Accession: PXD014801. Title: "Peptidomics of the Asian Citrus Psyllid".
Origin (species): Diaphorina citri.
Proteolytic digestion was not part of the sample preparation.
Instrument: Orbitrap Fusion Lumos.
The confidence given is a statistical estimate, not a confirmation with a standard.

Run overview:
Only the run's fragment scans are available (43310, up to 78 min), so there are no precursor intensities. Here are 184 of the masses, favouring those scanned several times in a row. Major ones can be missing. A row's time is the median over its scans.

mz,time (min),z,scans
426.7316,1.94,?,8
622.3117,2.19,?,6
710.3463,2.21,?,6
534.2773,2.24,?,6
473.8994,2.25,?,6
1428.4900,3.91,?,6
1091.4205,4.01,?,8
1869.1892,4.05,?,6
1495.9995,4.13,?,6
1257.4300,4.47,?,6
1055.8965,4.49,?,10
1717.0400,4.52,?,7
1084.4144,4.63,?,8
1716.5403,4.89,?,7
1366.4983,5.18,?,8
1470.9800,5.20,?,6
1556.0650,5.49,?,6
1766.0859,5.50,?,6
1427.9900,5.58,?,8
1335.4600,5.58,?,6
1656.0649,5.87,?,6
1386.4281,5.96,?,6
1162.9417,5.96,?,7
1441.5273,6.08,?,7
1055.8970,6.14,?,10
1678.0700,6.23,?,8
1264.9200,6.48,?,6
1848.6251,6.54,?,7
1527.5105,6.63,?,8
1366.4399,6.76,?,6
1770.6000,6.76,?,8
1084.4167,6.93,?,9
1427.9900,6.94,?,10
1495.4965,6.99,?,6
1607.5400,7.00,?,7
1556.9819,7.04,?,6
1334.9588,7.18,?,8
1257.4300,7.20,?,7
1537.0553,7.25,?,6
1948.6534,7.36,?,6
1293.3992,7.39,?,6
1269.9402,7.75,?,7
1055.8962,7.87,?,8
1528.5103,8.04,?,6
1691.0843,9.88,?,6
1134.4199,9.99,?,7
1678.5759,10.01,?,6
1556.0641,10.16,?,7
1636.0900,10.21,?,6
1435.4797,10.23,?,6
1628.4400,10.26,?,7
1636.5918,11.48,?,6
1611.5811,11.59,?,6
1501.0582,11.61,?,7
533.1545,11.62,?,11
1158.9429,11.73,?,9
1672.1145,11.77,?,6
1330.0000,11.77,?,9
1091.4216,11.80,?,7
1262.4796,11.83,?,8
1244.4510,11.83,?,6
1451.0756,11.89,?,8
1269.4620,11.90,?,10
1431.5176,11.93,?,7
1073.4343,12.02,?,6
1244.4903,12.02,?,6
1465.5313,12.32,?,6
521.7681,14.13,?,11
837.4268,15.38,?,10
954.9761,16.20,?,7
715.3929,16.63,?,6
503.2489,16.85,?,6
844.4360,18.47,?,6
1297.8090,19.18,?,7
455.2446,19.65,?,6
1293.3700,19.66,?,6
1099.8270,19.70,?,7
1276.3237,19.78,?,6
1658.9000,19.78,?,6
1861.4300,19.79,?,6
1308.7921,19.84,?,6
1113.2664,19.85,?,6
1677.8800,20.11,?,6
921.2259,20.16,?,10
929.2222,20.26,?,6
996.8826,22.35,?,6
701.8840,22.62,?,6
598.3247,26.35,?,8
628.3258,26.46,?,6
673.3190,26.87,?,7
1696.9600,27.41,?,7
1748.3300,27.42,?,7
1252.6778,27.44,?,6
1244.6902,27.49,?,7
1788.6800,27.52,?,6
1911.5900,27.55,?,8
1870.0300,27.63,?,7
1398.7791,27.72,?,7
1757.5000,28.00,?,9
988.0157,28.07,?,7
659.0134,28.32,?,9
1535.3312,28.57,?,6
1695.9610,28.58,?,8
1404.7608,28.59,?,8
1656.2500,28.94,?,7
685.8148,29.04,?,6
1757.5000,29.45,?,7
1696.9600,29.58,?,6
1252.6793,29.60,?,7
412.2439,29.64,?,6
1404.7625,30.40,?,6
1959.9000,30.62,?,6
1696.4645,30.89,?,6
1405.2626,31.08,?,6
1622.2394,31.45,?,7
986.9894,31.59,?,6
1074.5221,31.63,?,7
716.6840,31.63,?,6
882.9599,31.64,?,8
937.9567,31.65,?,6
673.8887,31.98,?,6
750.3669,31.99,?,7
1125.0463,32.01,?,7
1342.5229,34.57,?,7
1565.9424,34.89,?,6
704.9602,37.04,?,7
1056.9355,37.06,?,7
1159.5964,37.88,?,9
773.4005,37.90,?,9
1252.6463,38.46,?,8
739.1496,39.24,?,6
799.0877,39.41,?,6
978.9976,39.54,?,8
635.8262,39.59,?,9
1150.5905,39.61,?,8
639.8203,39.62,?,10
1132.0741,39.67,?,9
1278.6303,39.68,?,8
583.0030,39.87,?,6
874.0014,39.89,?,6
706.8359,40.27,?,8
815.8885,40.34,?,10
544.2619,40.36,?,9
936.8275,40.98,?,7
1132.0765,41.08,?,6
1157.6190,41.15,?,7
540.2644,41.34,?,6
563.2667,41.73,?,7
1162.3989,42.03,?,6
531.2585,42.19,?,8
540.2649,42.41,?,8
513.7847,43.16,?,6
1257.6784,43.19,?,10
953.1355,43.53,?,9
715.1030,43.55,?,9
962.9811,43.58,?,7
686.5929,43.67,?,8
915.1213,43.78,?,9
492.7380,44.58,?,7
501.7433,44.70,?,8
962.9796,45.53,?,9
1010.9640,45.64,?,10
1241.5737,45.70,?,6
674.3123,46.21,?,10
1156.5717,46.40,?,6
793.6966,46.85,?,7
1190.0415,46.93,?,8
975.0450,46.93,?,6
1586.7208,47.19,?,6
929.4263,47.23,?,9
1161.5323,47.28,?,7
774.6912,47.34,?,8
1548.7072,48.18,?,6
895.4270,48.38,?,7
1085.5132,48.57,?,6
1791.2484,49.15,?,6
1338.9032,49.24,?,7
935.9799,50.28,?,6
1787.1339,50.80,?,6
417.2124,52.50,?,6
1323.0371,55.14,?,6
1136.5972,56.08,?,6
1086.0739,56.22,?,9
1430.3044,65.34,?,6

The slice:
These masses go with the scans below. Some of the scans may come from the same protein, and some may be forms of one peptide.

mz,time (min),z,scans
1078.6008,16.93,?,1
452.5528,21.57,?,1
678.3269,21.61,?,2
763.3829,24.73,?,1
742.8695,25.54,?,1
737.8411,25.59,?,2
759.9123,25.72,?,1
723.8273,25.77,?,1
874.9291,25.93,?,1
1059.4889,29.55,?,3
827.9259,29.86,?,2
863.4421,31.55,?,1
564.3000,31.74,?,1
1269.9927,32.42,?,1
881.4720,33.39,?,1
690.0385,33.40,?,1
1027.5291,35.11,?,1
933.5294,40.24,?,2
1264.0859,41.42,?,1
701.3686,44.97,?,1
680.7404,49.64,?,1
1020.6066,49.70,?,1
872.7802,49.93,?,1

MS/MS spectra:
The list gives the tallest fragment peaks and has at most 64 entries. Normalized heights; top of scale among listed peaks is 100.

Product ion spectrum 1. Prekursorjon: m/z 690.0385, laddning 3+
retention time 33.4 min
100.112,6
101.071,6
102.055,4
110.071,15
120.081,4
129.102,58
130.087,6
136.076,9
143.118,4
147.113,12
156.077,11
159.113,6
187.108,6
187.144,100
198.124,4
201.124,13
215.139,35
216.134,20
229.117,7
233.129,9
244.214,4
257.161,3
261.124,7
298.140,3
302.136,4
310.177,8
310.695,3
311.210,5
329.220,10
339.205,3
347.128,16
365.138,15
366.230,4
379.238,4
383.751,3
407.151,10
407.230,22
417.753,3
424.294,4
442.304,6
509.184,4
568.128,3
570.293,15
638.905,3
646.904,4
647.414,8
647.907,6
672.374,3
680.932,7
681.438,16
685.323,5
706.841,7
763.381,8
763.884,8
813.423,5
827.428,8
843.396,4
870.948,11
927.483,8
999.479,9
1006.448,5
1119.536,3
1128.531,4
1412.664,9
ID: TIISKLGGGLEGEKDYPYK (0.99)
From: Cysteine proteinase CG12163 (LOC103509189, A0A1S4EBS6)
Peak labels: 147.113: y1+; 310.177: y2+; 407.230: y3+; 570.293: y4+; 685.323: y5+; 813.423: y6+; 999.479: y8+; 1128.531: y9+; 1412.664: y13+; 706.841: y13++; 763.381: y14++; 827.428: y15++; 870.948: y16++; 927.483: y17++; 215.139: b2+; 129.102: y1-H2O+; 130.087: y1-NH3+; 187.144: a2+; 198.124: int. SK-H2O; 201.124: int. IS; 216.134: int. SK; 233.129: int. YP-CO; 261.124: int. YP; 311.210: int. ISK-H2O; 329.220: int. ISK; 442.304: int. IISK; 102.055: Imm-E; 136.076: Imm-Y; 763.884: y14++ iso1

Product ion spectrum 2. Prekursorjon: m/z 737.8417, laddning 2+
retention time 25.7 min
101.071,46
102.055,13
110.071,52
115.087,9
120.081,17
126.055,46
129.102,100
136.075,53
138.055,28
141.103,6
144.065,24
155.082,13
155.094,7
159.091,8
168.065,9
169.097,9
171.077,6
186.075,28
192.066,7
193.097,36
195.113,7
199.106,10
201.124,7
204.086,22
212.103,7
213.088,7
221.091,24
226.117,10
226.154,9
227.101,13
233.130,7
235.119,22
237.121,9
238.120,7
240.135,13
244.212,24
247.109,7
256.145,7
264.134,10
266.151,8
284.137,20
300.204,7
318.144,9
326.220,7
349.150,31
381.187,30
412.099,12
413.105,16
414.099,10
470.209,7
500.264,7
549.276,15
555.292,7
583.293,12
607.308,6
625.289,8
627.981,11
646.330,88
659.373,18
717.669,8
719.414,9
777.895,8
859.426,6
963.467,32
ID: GYQYPGYPPAPHQ (0.99)
From: Programmed cell death 6-interacting protein (LOC103509123, A0A3Q0IXC5)
Peak labels: 284.137: y2+; 381.187: y3+; 549.276: y5+; 646.330: y6+; 963.467: y9+; 221.091: b2+; 349.150: b3+; 193.097: a2+; 266.151: int. PPA; 318.144: int. YPG; 500.264: int. PPAPH; 101.071: Imm-Q; 110.071: Imm-H; 136.075: Imm-Y

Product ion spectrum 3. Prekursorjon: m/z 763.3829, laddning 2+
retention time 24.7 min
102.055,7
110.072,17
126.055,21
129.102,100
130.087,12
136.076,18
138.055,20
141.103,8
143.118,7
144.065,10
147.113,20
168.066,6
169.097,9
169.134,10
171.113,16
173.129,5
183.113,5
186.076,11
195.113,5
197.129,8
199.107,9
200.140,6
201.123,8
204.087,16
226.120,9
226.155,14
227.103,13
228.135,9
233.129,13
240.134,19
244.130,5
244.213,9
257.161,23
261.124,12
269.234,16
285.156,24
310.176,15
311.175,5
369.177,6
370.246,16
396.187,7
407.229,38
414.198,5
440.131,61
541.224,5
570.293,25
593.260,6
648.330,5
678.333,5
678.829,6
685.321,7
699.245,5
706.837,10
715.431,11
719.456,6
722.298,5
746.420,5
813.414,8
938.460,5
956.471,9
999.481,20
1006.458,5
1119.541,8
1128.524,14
Relative to scan 1, the neutral mass is about 542.34 Da lighter. Recurring here: scan 1's y2+, y3+, y4+, y5+, y6+, y8+, y9+ and y13++.
ID: LGGGLEGEKDYPYK (0.99)
From: Cysteine proteinase CG12163 (LOC103509189, A0A1S4EBS6)
Peak labels: 147.113: y1+; 310.176: y2+; 407.229: y3+; 570.293: y4+; 685.321: y5+; 813.414: y6+; 999.481: y8+; 1128.524: y9+; 678.333: y12++; 706.837: y13++; 171.113: b2+; 228.135: b3+; 285.156: b4+; 956.471: b10+; 1119.541: b11+; 129.102: y1-H2O+; 130.087: y1-NH3+; 938.460: b10-H2O+; 143.118: a2+; 200.140: a3+; 257.161: a4+; 102.055: Imm-E; 136.076: Imm-Y; 678.829: y12++ iso1

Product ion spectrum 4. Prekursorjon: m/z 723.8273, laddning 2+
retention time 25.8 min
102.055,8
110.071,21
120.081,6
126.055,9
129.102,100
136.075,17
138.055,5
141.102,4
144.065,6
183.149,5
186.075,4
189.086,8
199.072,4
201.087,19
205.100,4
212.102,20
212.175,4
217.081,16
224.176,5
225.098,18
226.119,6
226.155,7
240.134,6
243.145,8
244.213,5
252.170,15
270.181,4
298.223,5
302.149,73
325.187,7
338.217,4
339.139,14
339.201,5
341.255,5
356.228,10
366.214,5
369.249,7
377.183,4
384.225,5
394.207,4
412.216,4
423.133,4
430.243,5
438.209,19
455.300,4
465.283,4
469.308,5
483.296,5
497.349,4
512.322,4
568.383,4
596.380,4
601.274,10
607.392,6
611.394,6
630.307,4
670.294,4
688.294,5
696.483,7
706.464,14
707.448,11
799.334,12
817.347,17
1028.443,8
ID: SHNVYSEPNLSEA (0.99)
From: Flocculation protein FLO11-like (LOC103511253, A0A1S3D5Y9)
Peak labels: 630.307: y6+; 225.098: b2+; 339.139: b3+; 438.209: b4+; 601.274: b5+; 688.294: b6+; 817.347: b7+; 1028.443: b9+; 201.087: y2-H2O+; 670.294: b6-H2O+; 799.334: b7-H2O+; 325.187: int. PNL; 377.183: int. NVY; 412.216: int. PNLS; 102.055: Imm-E; 110.071: Imm-H; 136.075: Imm-Y

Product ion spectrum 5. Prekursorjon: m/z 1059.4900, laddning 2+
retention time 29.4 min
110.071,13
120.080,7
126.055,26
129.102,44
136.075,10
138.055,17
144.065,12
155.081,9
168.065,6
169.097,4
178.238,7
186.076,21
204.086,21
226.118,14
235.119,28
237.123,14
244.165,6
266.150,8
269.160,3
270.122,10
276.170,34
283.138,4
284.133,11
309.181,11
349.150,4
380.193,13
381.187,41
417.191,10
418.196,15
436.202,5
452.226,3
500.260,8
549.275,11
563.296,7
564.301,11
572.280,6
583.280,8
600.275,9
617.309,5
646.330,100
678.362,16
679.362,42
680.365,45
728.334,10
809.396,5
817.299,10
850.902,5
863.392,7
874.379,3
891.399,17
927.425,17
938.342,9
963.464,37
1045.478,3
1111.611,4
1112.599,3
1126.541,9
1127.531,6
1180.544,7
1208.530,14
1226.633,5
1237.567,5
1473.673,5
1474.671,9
Compared with scan 2, this peptide measures about 643.30 Da heavier. The peaks in common include scan 2's y2+, y3+, y5+, y6+ and y9+.
ID: TYPGPQGYQYPGYPPAPHQ (0.99)
From: Programmed cell death 6-interacting protein (LOC103509123, A0A3Q0IXC5)
Peak labels: 284.133: y2+; 381.187: y3+; 452.226: y4+; 549.275: y5+; 646.330: y6+; 809.396: y7+; 963.464: y9+; 1126.541: y10+; 1474.671: y13+; 927.425: y17++; 1237.567: y11-NH3+; 237.123: a2+; 266.150: int. PPA; 283.138: int. GPQ; 349.150: int. QGY; 380.193: int. PGPQ; 500.260: int. PPAPH; 600.275: int. PGPQGY; 110.071: Imm-H; 136.075: Imm-Y

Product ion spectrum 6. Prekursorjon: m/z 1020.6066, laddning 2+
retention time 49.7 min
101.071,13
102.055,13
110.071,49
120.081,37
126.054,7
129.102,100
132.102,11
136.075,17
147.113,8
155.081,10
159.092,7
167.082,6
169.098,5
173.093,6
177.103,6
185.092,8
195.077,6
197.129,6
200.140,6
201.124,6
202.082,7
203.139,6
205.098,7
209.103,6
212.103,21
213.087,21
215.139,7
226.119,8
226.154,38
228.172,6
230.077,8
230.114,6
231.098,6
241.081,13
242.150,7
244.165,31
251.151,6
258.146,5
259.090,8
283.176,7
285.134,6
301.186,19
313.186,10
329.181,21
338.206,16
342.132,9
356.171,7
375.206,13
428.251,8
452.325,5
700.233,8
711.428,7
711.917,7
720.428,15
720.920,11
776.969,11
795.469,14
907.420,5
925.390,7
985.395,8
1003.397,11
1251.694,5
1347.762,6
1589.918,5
ID: [Gln->pyro-Glu]-QLLLPKLINAHSQIIMPK (0.90)
From: Uncharacterized protein LOC103507166 isoform X1 (LOC103507166, A0A1S3CXH2)
Peak labels: 147.113: y1+; 244.165: y2+; 375.206: y3+; 1251.694: y11+; 1589.918: y14+; 795.469: y14++; 338.206: b3+; 720.428: b13++; 776.969: b14++; 129.102: y1-H2O+; 226.154: y2-H2O+; 1347.762: y12-NH3+; 711.428: b13-H2O++; 711.917: b13-NH3++; 197.129: a2+; 329.181: int. SQI; 452.325: int. LLPK; 101.071: Imm-Q; 110.071: Imm-H

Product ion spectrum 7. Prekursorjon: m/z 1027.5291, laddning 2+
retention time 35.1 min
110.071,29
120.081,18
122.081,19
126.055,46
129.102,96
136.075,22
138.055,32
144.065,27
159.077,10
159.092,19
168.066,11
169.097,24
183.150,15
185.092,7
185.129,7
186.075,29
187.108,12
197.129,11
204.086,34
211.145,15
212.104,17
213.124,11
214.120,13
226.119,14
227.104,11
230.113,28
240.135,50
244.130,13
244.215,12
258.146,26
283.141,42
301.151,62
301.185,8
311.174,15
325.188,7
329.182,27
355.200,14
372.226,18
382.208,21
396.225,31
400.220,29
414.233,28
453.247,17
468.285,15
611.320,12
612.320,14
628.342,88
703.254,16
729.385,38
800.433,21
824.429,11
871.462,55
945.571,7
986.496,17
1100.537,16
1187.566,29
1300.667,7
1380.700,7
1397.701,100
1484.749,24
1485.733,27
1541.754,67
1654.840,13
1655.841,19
ID: VSAAALGSPLSNDAATPNRLE (0.99)
From: Glycine-rich cell wall structural protein 1.0-like (LOC103505801, A0A1S3CV22)
Peak labels: 628.342: y5+; 729.385: y6+; 800.433: y7+; 871.462: y8+; 986.496: y9+; 1100.537: y10+; 1187.566: y11+; 1300.667: y12+; 1397.701: y13+; 1484.749: y14+; 1541.754: y15+; 1654.840: y16+; 187.108: b2+; 258.146: b3+; 329.182: b4+; 400.220: b5+; 611.320: y5-NH3+; 169.097: b2-H2O+; 240.135: b3-H2O+; 311.174: b4-H2O+; 382.208: b5-H2O+; 301.185: a4+; 372.226: a5+; 159.077: int. SA; 183.150: int. PL-CO; 185.092: int. SP; 185.129: int. AL; 211.145: int. PL; 212.104: int. PN; 214.120: int. AAA; 226.119: int. AAT-H2O; 230.113: int. SAA; 244.130: int. AAT; 301.151: int. SAAA; 355.200: int. LGSP; 1655.841: y16+ iso1

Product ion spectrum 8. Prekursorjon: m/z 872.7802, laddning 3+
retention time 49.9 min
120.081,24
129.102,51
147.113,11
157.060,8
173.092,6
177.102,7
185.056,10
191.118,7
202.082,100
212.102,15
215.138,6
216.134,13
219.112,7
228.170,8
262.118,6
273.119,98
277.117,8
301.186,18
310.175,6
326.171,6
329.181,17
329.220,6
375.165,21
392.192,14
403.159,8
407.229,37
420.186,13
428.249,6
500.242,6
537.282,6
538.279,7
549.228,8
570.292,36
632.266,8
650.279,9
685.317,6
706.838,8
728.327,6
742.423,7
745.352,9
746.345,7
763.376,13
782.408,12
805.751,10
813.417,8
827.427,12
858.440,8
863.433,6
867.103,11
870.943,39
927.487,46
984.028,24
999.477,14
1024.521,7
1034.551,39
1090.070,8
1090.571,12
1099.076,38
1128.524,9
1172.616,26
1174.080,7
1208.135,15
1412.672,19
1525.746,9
Compared with scan 1, the neutral mass is about 548.23 Da heavier. Shared peaks include that scan's y6+, y8+, y9+, y13+, y13++, y15++, y16++ and y17++.
ID: SNAFETIISKLGGGLEGEKDYPYK (0.99)
From: Cysteine proteinase CG12163 (LOC103509189, A0A1S4EBS6)
Peak labels: 147.113: y1+; 310.175: y2+; 407.229: y3+; 570.292: y4+; 685.317: y5+; 813.417: y6+; 999.477: y8+; 500.242: y8++; 1128.524: y9+; 1412.672: y13+; 706.838: y13++; 1525.746: y14+; 827.427: y15++; 870.943: y16++; 927.487: y17++; 984.028: y18++; 1034.551: y19++; 1099.076: y20++; 1172.616: y21++; 1208.135: y22++; 805.751: y22+++; 202.082: b2+; 273.119: b3+; 420.186: b4+; 549.228: b5+; 650.279: b6+; 129.102: y1-H2O+; 1090.070: y20-H2O++; 185.056: b2-NH3+; 403.159: b4-NH3+; 632.266: b6-H2O+; 745.352: b7-H2O+; 858.440: b8-H2O+; 537.282: b10-H2O++; 392.192: a4+; 867.103: parent-NH3+++; 191.118: int. AF-CO; 215.138: int. TI; 216.134: int. SK; 219.112: int. AF; 277.117: int. FE; 329.220: int. ISK; 120.081: Imm-F; 1090.571: y20-H2O++ iso1

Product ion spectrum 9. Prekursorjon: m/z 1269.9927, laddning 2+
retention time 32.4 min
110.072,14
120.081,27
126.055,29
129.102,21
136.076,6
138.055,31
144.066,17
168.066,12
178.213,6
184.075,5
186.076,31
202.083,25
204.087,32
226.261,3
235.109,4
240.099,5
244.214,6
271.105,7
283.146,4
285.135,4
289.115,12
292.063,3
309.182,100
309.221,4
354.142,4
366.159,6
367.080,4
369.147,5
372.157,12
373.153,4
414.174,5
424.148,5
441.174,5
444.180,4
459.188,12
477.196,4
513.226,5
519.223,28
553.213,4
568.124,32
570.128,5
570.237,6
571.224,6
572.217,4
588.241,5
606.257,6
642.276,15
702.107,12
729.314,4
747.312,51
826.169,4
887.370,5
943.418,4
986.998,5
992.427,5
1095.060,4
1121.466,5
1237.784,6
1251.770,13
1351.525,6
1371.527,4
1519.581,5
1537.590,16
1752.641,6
ID: SNSTSFYSQGEDDESGTPMHFES (0.90)
From: Baculoviral IAP repeat-containing protein 6-like (LOC103506343, A0A1S3CW43)
Peak labels: 519.223: y4+; 747.312: y6+; 992.427: y9+; 1121.466: y10+; 1351.525: y12+; 1537.590: y14+; 1752.641: y16+; 202.083: b2+; 289.115: b3+; 477.196: b5+; 729.314: y6-H2O+; 887.370: y8-H2O+; 1519.581: y14-H2O+; 184.075: b2-H2O+; 271.105: b3-H2O+; 372.157: b4-H2O+; 459.188: b5-H2O+; 606.257: b6-H2O+; 366.159: int. PMH; 642.276: int. PMHFE; 110.072: Imm-H; 120.081: Imm-F; 136.076: Imm-Y

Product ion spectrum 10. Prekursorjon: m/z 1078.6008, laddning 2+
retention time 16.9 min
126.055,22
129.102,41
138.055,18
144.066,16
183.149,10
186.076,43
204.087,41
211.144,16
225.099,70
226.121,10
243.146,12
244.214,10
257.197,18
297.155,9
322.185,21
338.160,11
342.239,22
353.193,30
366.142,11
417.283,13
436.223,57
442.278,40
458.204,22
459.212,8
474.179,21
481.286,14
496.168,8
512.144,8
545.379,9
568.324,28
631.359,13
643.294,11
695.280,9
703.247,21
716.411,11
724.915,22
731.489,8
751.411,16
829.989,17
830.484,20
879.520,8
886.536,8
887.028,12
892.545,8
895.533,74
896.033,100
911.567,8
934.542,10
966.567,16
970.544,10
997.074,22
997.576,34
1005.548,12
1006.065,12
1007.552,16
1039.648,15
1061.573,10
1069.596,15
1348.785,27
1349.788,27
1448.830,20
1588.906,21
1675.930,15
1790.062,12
ID: SHKKSPAAFDEKVSVKKAAK (0.90)
From: Titin-like (LOC103523777, A0A1S3DTX2)
Peak labels: 417.283: y4+; 545.379: y5+; 731.489: y7+; 1349.788: y12+; 1588.906: y15+; 1675.930: y16+; 966.567: y18++; 225.099: b2+; 353.193: b3+; 481.286: b4+; 568.324: b5+; 1005.548: b19++; 129.102: y1-H2O+; 1069.596: parent-H2O++

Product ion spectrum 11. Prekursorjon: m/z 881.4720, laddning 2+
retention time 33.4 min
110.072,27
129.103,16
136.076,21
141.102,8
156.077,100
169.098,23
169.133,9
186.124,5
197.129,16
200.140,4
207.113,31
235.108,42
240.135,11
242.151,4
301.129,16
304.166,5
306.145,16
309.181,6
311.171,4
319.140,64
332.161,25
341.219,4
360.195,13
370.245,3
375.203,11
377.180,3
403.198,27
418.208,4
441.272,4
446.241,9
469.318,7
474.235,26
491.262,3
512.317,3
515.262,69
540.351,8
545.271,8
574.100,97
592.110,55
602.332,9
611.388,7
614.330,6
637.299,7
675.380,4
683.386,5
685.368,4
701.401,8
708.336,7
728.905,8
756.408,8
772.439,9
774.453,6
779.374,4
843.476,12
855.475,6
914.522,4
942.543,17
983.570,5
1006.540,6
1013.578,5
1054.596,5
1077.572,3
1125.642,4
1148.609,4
ID: AYAPAYAAKVAAVPVYH (0.99)
From: Cuticle protein 7-like (LOC103519424, A0A1S3DIR9)
Peak labels: 156.077: y1+; 319.140: y2+; 418.208: y3+; 515.262: y4+; 614.330: y5+; 685.368: y6+; 756.408: y7+; 855.475: y8+; 983.570: y9+; 1054.596: y10+; 1125.642: y11+; 728.905: y14++; 235.108: b2+; 306.145: b3+; 403.198: b4+; 474.235: b5+; 637.299: b6+; 708.336: b7+; 779.374: b8+; 1006.540: b10+; 1077.572: b11+; 1148.609: b12+; 301.129: y2-H2O+; 207.113: a2+; 375.203: a4+; 446.241: a5+; 141.102: int. AP-CO; 169.098: int. AP; 169.133: int. VP-CO; 197.129: int. VP; 200.140: int. AK; 240.135: int. APA; 242.151: int. VAA; 332.161: int. YAP; 341.219: int. VAAV; 360.195: int. PVY; 370.245: int. AAKV; 377.180: int. AYAA; 602.332: int. PAYAAK; 110.072: Imm-H; 136.076: Imm-Y

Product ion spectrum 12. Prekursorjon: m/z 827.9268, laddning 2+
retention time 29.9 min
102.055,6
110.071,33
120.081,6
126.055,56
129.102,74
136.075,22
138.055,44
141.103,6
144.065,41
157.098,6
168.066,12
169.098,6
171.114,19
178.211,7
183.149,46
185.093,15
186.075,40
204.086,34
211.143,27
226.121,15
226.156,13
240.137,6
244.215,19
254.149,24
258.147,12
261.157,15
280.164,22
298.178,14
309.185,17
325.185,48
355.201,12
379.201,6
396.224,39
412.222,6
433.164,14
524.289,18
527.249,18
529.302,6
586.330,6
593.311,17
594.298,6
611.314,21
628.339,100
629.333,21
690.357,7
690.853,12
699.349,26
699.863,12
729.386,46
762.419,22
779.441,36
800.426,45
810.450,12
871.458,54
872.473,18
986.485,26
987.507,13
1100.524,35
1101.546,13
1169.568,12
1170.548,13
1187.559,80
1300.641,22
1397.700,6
Compared with scan 7, this peptide measures about 399.20 Da lighter. Shared peaks include scan 7's y6+, y7+, y8+, y9+, y10+, y11+, y12+ and y13+.
ID: LGSPLSNDAATPNRLE (0.99)
From: Glycine-rich cell wall structural protein 1.0-like (LOC103505801, A0A1S3CV22)
Peak labels: 628.339: y5+; 729.386: y6+; 800.426: y7+; 871.458: y8+; 986.485: y9+; 1100.524: y10+; 1187.559: y11+; 1300.641: y12+; 1397.700: y13+; 699.349: y13++; 171.114: b2+; 258.147: b3+; 355.201: b4+; 611.314: y5-NH3+; 1169.568: y11-H2O+; 1170.548: y11-NH3+; 690.357: y13-H2O++; 240.137: b3-H2O+; 102.055: Imm-E

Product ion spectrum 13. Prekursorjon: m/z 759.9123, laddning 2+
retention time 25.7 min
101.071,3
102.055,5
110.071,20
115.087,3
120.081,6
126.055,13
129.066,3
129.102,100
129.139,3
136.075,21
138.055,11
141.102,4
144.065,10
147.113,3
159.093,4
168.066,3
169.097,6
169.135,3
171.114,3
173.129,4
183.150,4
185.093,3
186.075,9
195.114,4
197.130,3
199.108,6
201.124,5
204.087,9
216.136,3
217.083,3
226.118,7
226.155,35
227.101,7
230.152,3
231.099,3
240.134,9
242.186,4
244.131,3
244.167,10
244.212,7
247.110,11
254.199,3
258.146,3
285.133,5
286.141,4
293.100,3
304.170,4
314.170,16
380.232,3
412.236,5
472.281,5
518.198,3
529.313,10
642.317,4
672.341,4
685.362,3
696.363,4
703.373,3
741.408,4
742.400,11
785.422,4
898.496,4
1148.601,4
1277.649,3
ID: IKESYILNENAPK (0.90)
From: Uncharacterized protein LOC103515795 isoform X1 (LOC103515795, A0A1S3DC48)
Peak labels: 147.113: y1+; 244.167: y2+; 672.341: y6+; 785.422: y7+; 898.496: y8+; 1148.601: y10+; 1277.649: y11+; 703.373: y12++; 242.186: b2+; 129.102: y1-H2O+; 226.155: y2-H2O+; 102.055: Imm-E; 136.075: Imm-Y

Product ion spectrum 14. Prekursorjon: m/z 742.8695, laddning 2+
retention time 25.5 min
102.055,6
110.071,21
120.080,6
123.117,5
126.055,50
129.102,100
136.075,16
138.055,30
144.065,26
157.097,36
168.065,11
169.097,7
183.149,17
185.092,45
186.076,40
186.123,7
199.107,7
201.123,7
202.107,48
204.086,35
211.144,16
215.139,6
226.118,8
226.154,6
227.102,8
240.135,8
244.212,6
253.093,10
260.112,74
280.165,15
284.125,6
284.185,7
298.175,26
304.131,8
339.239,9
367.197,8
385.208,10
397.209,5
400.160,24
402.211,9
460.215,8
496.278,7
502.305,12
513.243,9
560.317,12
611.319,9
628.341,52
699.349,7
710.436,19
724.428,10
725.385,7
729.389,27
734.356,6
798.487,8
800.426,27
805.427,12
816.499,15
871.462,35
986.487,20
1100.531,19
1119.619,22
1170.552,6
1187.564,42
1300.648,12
Relative to scan 12, the neutral mass is about 170.11 Da lighter. The peaks in common include that scan's y6+, y7+, y8+, y9+, y10+, y11+, y12+ and y13++. Moved by the same mass: that scan's b4+ to 185.092 (b2+ here).
ID: SPLSNDAATPNRLE (0.99)
From: Glycine-rich cell wall structural protein 1.0-like (LOC103505801, A0A1S3CV22)
Peak labels: 628.341: y5+; 729.389: y6+; 800.426: y7+; 871.462: y8+; 986.487: y9+; 1100.531: y10+; 1187.564: y11+; 1300.648: y12+; 699.349: y13++; 185.092: b2+; 298.175: b3+; 385.208: b4+; 611.319: y5-NH3+; 280.165: b3-H2O+; 367.197: b4-H2O+; 157.097: a2+; 734.356: parent-NH3++; 102.055: Imm-E

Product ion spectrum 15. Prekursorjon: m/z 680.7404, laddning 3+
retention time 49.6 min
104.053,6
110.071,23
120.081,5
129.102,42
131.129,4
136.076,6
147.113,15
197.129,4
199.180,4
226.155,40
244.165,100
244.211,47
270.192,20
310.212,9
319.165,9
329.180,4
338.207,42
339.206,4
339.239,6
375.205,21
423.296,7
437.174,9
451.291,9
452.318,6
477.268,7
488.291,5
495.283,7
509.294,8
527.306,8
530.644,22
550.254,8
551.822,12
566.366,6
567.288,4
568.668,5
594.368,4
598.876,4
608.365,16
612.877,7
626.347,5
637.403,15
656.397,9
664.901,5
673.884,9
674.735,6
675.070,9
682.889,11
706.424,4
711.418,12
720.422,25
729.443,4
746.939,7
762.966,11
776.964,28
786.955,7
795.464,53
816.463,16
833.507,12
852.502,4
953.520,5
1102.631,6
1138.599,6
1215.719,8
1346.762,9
The same neutral mass as scan 6, in a different charge state and at about the same time. Recurring here: scan 6's b3+, b13++, b14++, y1+, y2+, y3+ and y14++.
ID: [Gln->pyro-Glu]-QLLLPKLINAHSQIIMPK (0.99)
From: Uncharacterized protein LOC103507166 isoform X1 (LOC103507166, A0A1S3CXH2)
Peak labels: 147.113: y1+; 244.165: y2+; 375.205: y3+; 488.291: y4+; 816.463: y7+; 953.520: y8+; 477.268: y8++; 1138.599: y10+; 626.347: y11++; 682.889: y12++; 746.939: y13++; 795.464: y14++; 338.207: b3+; 451.291: b4+; 612.877: b11++; 656.397: b12++; 720.422: b13++; 776.964: b14++; 833.507: b15++; 129.102: y1-H2O+; 226.155: y2-H2O+; 1346.762: y12-H2O+; 673.884: y12-H2O++; 786.955: y14-NH3++; 711.418: b13-H2O++; 197.129: a2+; 310.212: a3+; 423.296: a4+; 674.735: parent-H2O+++; 675.070: parent-NH3+++; 329.180: int. SQI; 339.239: int. LPK; 566.366: int. PKLIN; 637.403: int. PKLINA; 104.053: Imm-M; 110.071: Imm-H

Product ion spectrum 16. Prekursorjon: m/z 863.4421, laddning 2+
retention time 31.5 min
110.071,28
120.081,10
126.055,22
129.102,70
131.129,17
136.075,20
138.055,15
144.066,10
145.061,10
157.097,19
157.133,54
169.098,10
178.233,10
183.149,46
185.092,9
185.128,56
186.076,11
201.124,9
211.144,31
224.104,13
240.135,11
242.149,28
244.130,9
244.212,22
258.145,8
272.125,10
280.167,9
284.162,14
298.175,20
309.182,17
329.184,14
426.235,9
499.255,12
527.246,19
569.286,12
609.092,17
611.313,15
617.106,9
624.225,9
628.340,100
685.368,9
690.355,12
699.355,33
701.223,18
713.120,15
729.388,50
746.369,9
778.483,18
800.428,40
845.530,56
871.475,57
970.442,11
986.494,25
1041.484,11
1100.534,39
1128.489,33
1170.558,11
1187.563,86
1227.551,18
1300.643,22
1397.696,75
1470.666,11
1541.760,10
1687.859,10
Compared with scan 12, the neutral mass is about 71.03 Da heavier. Recurring here: that scan's y7+, y8+, y9+, y10+, y11+, y12+, y13+ and y13++. Shifted by that mass: that scan's b2+ to 242.149 (b3+ here), b3+ to 329.184 (b4+ here), b4+ to 426.235 (b5+ here).
ID: ALGSPLSNDAATPNRLE (0.99)
From: Glycine-rich cell wall structural protein 1.0-like (LOC103505801, A0A1S3CV22)
Peak labels: 628.340: y5+; 729.388: y6+; 800.428: y7+; 871.475: y8+; 986.494: y9+; 1100.534: y10+; 1187.563: y11+; 1300.643: y12+; 1397.696: y13+; 699.355: y13++; 1541.760: y15+; 185.128: b2+; 242.149: b3+; 329.184: b4+; 426.235: b5+; 611.313: y5-NH3+; 1170.558: y11-NH3+; 690.355: y13-H2O++; 157.133: a2+; 145.061: int. GS; 157.097: int. SP-CO; 183.149: int. PL-CO; 185.092: int. SP; 201.124: int. LS; 211.144: int. PL; 240.135: int. LGS-H2O; 244.130: int. AAT; 258.145: int. LGS; 280.167: int. SPL-H2O; 298.175: int. SPL; 527.246: int. PLSND

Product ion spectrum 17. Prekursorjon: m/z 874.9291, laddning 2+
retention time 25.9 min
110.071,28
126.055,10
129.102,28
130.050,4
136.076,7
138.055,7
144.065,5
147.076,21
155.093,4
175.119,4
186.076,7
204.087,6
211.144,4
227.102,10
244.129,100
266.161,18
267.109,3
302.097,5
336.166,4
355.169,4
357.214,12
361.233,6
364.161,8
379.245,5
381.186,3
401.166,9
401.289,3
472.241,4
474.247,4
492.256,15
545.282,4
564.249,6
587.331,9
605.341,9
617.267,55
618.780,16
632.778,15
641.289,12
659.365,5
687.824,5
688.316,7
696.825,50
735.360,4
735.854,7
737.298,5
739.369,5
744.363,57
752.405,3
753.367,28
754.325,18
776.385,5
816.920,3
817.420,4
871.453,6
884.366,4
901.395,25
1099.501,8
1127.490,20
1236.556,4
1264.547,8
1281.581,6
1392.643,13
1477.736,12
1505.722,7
ID: [Gln->pyro-Glu]-QSRFDHFPEHKLPQ (0.99)
From: Magnesium-dependent phosphatase 1-like isoform X1 (LOC103515172, A0A1S4EIW7)
Peak labels: 147.076: y1+; 244.129: y2+; 357.214: y3+; 355.169: b3+; 617.267: b5+; 754.325: b6+; 901.395: b7+; 1127.490: b9+; 564.249: b9++; 1264.547: b10+; 632.778: b10++; 1392.643: b11+; 696.825: b11++; 1505.722: b12+; 753.367: b12++; 130.050: y1-NH3+; 227.102: y2-NH3+; 605.341: y5-NH3+; 737.298: b6-NH3+; 884.366: b7-NH3+; 687.824: b11-H2O++; 688.316: b11-NH3++; 744.363: b12-H2O++; 1099.501: a9+; 1236.556: a10+; 1477.736: a12+; 211.144: int. LP; 266.161: int. HK; 267.109: int. EH; 364.161: int. PEH; 379.245: int. HKL; 492.256: int. PEHK; 110.071: Imm-H

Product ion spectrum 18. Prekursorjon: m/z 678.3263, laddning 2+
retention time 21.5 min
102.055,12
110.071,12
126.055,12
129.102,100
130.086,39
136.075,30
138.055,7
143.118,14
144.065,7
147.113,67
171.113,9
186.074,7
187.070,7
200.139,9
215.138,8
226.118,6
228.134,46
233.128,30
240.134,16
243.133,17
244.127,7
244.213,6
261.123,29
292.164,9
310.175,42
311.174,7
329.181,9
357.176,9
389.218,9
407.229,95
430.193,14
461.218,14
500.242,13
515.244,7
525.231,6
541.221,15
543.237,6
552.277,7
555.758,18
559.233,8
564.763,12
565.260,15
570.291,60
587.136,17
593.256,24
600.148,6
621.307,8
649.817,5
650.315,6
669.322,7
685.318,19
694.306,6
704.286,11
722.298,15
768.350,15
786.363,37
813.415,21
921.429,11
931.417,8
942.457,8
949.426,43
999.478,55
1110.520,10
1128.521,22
Against scan 3, this peptide measures about 170.11 Da lighter. Shared peaks include that scan's y1+, y2+, y3+, y4+, y5+, y6+, y8+ and y9+. Moved by the same mass: that scan's b10+ to 786.363 (b8+ here), b11+ to 949.426 (b9+ here).
ID: GGLEGEKDYPYK (0.99)
From: Cysteine proteinase CG12163 (LOC103509189, A0A1S4EBS6)
Peak labels: 147.113: y1+; 310.175: y2+; 407.229: y3+; 570.291: y4+; 685.318: y5+; 813.415: y6+; 942.457: y7+; 999.478: y8+; 500.242: y8++; 1128.521: y9+; 564.763: y9++; 621.307: y10++; 649.817: y11++; 228.134: b3+; 357.176: b4+; 543.237: b6+; 786.363: b8+; 949.426: b9+; 129.102: y1-H2O+; 130.086: y1-NH3+; 292.164: y2-H2O+; 389.218: y3-H2O+; 552.277: y4-H2O+; 1110.520: y9-H2O+; 555.758: y9-H2O++; 525.231: b6-H2O+; 768.350: b8-H2O+; 931.417: b9-H2O+; 200.139: a3+; 329.181: a4+; 515.244: a6+; 921.429: a9+; 669.322: parent-H2O++; 143.118: int. GL-CO; 171.113: int. GL; 187.070: int. EG; 215.138: int. LE-CO; 233.128: int. YP-CO; 243.133: int. LE; 244.127: int. KD; 261.123: int. YP; 430.193: int. GEKD; 102.055: Imm-E; 136.075: Imm-Y; 565.260: y9++ iso1; 650.315: y11++ iso1

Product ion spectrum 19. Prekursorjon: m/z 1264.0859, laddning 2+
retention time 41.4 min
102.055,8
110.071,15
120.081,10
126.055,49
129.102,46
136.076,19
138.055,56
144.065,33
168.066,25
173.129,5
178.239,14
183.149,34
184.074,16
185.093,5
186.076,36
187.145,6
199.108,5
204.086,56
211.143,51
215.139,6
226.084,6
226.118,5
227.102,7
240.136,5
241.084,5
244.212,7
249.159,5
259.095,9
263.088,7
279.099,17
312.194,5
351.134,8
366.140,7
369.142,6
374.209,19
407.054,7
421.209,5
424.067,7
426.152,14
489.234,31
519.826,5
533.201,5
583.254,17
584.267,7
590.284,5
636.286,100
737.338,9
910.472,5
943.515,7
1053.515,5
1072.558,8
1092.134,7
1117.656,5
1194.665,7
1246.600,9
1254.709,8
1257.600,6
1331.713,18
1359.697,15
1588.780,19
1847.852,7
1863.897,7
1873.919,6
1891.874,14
ID: TIASPRSMVESSIGGDMATPLYDE (0.90)
From: Transcription elongation factor SPT6 (LOC103510308, A0A3Q0IVB2)
Peak labels: 263.088: y2+; 426.152: y3+; 636.286: y5+; 737.338: y6+; 215.139: b2+; 943.515: b9+; 1072.558: b10+; 1246.600: b12+; 1359.697: b13+; 1588.780: b16+; 1891.874: b19+; 187.145: a2+; 1863.897: a19+; 312.194: int. TPL; 374.209: int. PLY; 489.234: int. PLYD; 102.055: Imm-E; 136.076: Imm-Y

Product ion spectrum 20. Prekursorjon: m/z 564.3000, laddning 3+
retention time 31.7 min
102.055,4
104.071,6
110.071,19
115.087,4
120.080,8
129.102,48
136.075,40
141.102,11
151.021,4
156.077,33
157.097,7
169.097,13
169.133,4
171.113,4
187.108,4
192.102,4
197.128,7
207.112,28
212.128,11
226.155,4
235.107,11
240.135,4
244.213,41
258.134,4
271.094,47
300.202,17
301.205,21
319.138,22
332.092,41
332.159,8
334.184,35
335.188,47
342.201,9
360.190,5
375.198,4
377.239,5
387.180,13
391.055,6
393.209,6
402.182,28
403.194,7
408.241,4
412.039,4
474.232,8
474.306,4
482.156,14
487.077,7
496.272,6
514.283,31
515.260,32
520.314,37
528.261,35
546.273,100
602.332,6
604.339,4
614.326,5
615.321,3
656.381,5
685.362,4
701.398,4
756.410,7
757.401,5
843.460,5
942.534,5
Relative to scan 11, the neutral mass is about 71.05 Da lighter. Recurring here: scan 11's y1+, y2+, y4+, y5+, y6+ and y7+. Moved by the same mass: scan 11's b5+ to 403.194 (b4+ here).
ID: YAPAYAAKVAAVPVYH (0.99)
From: Cuticle protein 7-like (LOC103519424, A0A1S3DIR9)
Peak labels: 156.077: y1+; 319.138: y2+; 515.260: y4+; 258.134: y4++; 614.326: y5+; 685.362: y6+; 756.410: y7+; 235.107: b2+; 332.159: b3+; 403.194: b4+; 207.112: a2+; 375.198: a4+; 240.135: int. APA; 360.190: int. PVY; 474.232: int. PAYAA; 110.071: Imm-H; 136.075: Imm-Y

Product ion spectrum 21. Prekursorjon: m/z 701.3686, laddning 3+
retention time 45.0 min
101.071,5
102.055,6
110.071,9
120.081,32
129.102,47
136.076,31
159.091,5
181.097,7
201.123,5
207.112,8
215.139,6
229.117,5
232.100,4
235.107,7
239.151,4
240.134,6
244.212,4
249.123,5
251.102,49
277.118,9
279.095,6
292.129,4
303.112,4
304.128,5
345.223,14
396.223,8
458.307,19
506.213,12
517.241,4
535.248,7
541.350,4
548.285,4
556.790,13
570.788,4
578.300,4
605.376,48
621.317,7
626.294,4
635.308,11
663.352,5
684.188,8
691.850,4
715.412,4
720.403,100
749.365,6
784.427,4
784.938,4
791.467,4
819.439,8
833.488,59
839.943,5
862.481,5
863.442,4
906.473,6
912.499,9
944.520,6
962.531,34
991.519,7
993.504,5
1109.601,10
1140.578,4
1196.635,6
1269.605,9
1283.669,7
ID: DYKQKGVSSFEIDFIRAV (0.99)
From: Uncharacterized protein C9E9.15-like (LOC103524034, A0A1S3DTK5)
Peak labels: 345.223: y3+; 458.307: y4+; 605.376: y5+; 720.403: y6+; 833.488: y7+; 962.531: y8+; 1109.601: y9+; 1196.635: y10+; 1283.669: y11+; 784.427: y14++; 912.499: y16++; 279.095: b2+; 535.248: b4+; 663.352: b5+; 819.439: b7+; 906.473: b8+; 993.504: b9+; 1140.578: b10+; 570.788: b10++; 1269.605: b11+; 635.308: b11++; 691.850: b12++; 749.365: b13++; 944.520: y8-H2O+; 839.943: y15-NH3++; 517.241: b4-H2O+; 626.294: b11-H2O++; 251.102: a2+; 201.123: int. ID-CO; 207.112: int. SF-CO; 229.117: int. ID; 235.107: int. SF; 249.123: int. FE-CO; 277.118: int. FE; 101.071: Imm-Q; 102.055: Imm-E; 120.081: Imm-F; 136.076: Imm-Y

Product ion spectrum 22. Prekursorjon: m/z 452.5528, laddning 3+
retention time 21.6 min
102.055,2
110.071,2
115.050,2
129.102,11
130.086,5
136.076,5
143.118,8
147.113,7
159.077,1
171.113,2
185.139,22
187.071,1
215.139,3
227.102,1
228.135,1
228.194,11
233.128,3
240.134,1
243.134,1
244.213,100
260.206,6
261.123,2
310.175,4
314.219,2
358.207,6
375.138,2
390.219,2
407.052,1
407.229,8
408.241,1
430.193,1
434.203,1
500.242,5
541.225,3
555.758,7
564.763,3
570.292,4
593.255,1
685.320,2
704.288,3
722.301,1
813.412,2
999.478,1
The same neutral mass as scan 18, in a different charge state and at about the same time. The peaks in common include that scan's y2+, y3+, y4+, y5+, y6+, y8+, y8++ and y9++.
ID: GGLEGEKDYPYK (0.99)
From: Cysteine proteinase CG12163 (LOC103509189, A0A1S4EBS6)
Peak labels: 147.113: y1+; 310.175: y2+; 407.229: y3+; 570.292: y4+; 685.320: y5+; 813.412: y6+; 999.478: y8+; 500.242: y8++; 564.763: y9++; 115.050: b2+; 228.135: b3+; 129.102: y1-H2O+; 130.086: y1-NH3+; 555.758: y9-H2O++; 430.193: int. GEKD; 102.055: Imm-E; 136.076: Imm-Y

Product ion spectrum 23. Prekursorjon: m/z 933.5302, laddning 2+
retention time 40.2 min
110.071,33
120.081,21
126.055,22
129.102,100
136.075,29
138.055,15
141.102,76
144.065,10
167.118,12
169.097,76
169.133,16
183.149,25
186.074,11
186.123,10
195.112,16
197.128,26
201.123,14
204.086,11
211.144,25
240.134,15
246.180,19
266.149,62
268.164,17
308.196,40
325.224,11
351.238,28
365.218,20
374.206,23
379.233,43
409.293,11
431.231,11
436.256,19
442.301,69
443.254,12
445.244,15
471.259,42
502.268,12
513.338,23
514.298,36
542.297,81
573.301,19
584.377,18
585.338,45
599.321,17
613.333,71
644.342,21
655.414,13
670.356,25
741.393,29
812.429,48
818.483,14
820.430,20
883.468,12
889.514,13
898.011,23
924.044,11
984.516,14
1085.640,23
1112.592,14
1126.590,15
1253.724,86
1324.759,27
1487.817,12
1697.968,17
ID: APPLYAPAPVAYAAAPVVK (0.99)
From: Cuticle protein 7-like (LOC103519424, A0A1S3DIR9)
Peak labels: 246.180: y2+; 442.301: y4+; 513.338: y5+; 584.377: y6+; 655.414: y7+; 818.483: y8+; 889.514: y9+; 1085.640: y11+; 1253.724: y13+; 1324.759: y14+; 1487.817: y15+; 1697.968: y17+; 898.011: y18++; 169.097: b2+; 266.149: b3+; 379.233: b4+; 542.297: b5+; 613.333: b6+; 129.102: y1-H2O+; 141.102: a2+; 351.238: a4+; 514.298: a5+; 585.338: a6+; 167.118: int. PP-CO; 169.133: int. PV-CO; 183.149: int. PL-CO; 195.112: int. PP; 197.128: int. PV; 211.144: int. PL; 240.134: int. APA; 268.164: int. APV; 308.196: int. PPL; 365.218: int. PAPV; 374.206: int. PLY; 431.231: int. PVAY; 436.256: int. PAPVA; 445.244: int. PLYA; 471.259: int. PPLY; 502.268: int. PVAYA; 573.301: int. PVAYAA; 599.321: int. PAPVAY; 136.075: Imm-Y

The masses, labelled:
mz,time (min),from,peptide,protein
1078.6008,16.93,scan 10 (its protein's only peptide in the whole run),SHKKSPAAFDEKVSVKKAAK,Titin-like (A0A1S3DTX2) (rests on one peptide)
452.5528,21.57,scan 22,GGLEGEKDYPYK,Cysteine proteinase CG12163 (A0A1S4EBS6)
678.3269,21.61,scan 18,GGLEGEKDYPYK,Cysteine proteinase CG12163 (A0A1S4EBS6)
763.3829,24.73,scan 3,LGGGLEGEKDYPYK,Cysteine proteinase CG12163 (A0A1S4EBS6)
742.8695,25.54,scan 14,SPLSNDAATPNRLE,Glycine-rich cell wall structural protein 1.0-like (A0A1S3CV22)
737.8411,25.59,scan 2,GYQYPGYPPAPHQ,Programmed cell death 6-interacting protein (A0A3Q0IXC5)
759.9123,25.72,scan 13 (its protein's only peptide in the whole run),IKESYILNENAPK,Uncharacterized protein LOC103515795 isoform X1 (A0A1S3DC48) (rests on one peptide)
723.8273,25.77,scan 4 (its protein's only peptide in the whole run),SHNVYSEPNLSEA,Flocculation protein FLO11-like (A0A1S3D5Y9) (rests on one peptide)
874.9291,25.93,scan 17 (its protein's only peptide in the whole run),[Gln->pyro-Glu]-QSRFDHFPEHKLPQ,Magnesium-dependent phosphatase 1-like isoform X1 (A0A1S4EIW7) (rests on one peptide)
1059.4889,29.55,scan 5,TYPGPQGYQYPGYPPAPHQ,Programmed cell death 6-interacting protein (A0A3Q0IXC5)
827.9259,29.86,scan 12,LGSPLSNDAATPNRLE,Glycine-rich cell wall structural protein 1.0-like (A0A1S3CV22)
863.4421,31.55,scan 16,ALGSPLSNDAATPNRLE,Glycine-rich cell wall structural protein 1.0-like (A0A1S3CV22)
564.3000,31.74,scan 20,YAPAYAAKVAAVPVYH,Cuticle protein 7-like (A0A1S3DIR9)
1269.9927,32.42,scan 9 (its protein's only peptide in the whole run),SNSTSFYSQGEDDESGTPMHFES,Baculoviral IAP repeat-containing protein 6-like (A0A1S3CW43) (rests on one peptide)
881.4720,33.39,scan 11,AYAPAYAAKVAAVPVYH,Cuticle protein 7-like (A0A1S3DIR9)
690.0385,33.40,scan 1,TIISKLGGGLEGEKDYPYK,Cysteine proteinase CG12163 (A0A1S4EBS6)
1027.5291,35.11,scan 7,VSAAALGSPLSNDAATPNRLE,Glycine-rich cell wall structural protein 1.0-like (A0A1S3CV22)
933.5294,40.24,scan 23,APPLYAPAPVAYAAAPVVK,Cuticle protein 7-like (A0A1S3DIR9)
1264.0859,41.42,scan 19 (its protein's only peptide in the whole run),TIASPRSMVESSIGGDMATPLYDE,Transcription elongation factor SPT6 (A0A3Q0IVB2) (rests on one peptide)
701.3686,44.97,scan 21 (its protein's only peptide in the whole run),DYKQKGVSSFEIDFIRAV,Uncharacterized protein C9E9.15-like (A0A1S3DTK5) (rests on one peptide)
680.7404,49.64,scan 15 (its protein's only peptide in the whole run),[Gln->pyro-Glu]-QLLLPKLINAHSQIIMPK,Uncharacterized protein LOC103507166 isoform X1 (A0A1S3CXH2) (rests on one peptide)
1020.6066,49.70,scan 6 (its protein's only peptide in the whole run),[Gln->pyro-Glu]-QLLLPKLINAHSQIIMPK,Uncharacterized protein LOC103507166 isoform X1 (A0A1S3CXH2) (rests on one peptide)
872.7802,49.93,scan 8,SNAFETIISKLGGGLEGEKDYPYK,Cysteine proteinase CG12163 (A0A1S4EBS6)

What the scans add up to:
- Scans 1, 3, 8, 18 and 22: 4 peptides of Cysteine proteinase CG12163 (LOC103509189, A0A1S4EBS6). These scans cover residues 111-134 of its 265 residues.
- Scans 2 and 5: 2 peptides of Programmed cell death 6-interacting protein (LOC103509123, A0A3Q0IXC5). These scans cover residues 720-738 of its 738 residues.
- Scans 7, 12, 14 and 16: 4 peptides of Glycine-rich cell wall structural protein 1.0-like (LOC103505801, A0A1S3CV22). These scans cover residues 12-28 and 104-124 of its 265 residues.
- Scans 11, 20 and 23: 3 peptides of Cuticle protein 7-like (LOC103519424, A0A1S3DIR9). These scans cover residues 19-37 and 177-193 of its 194 residues.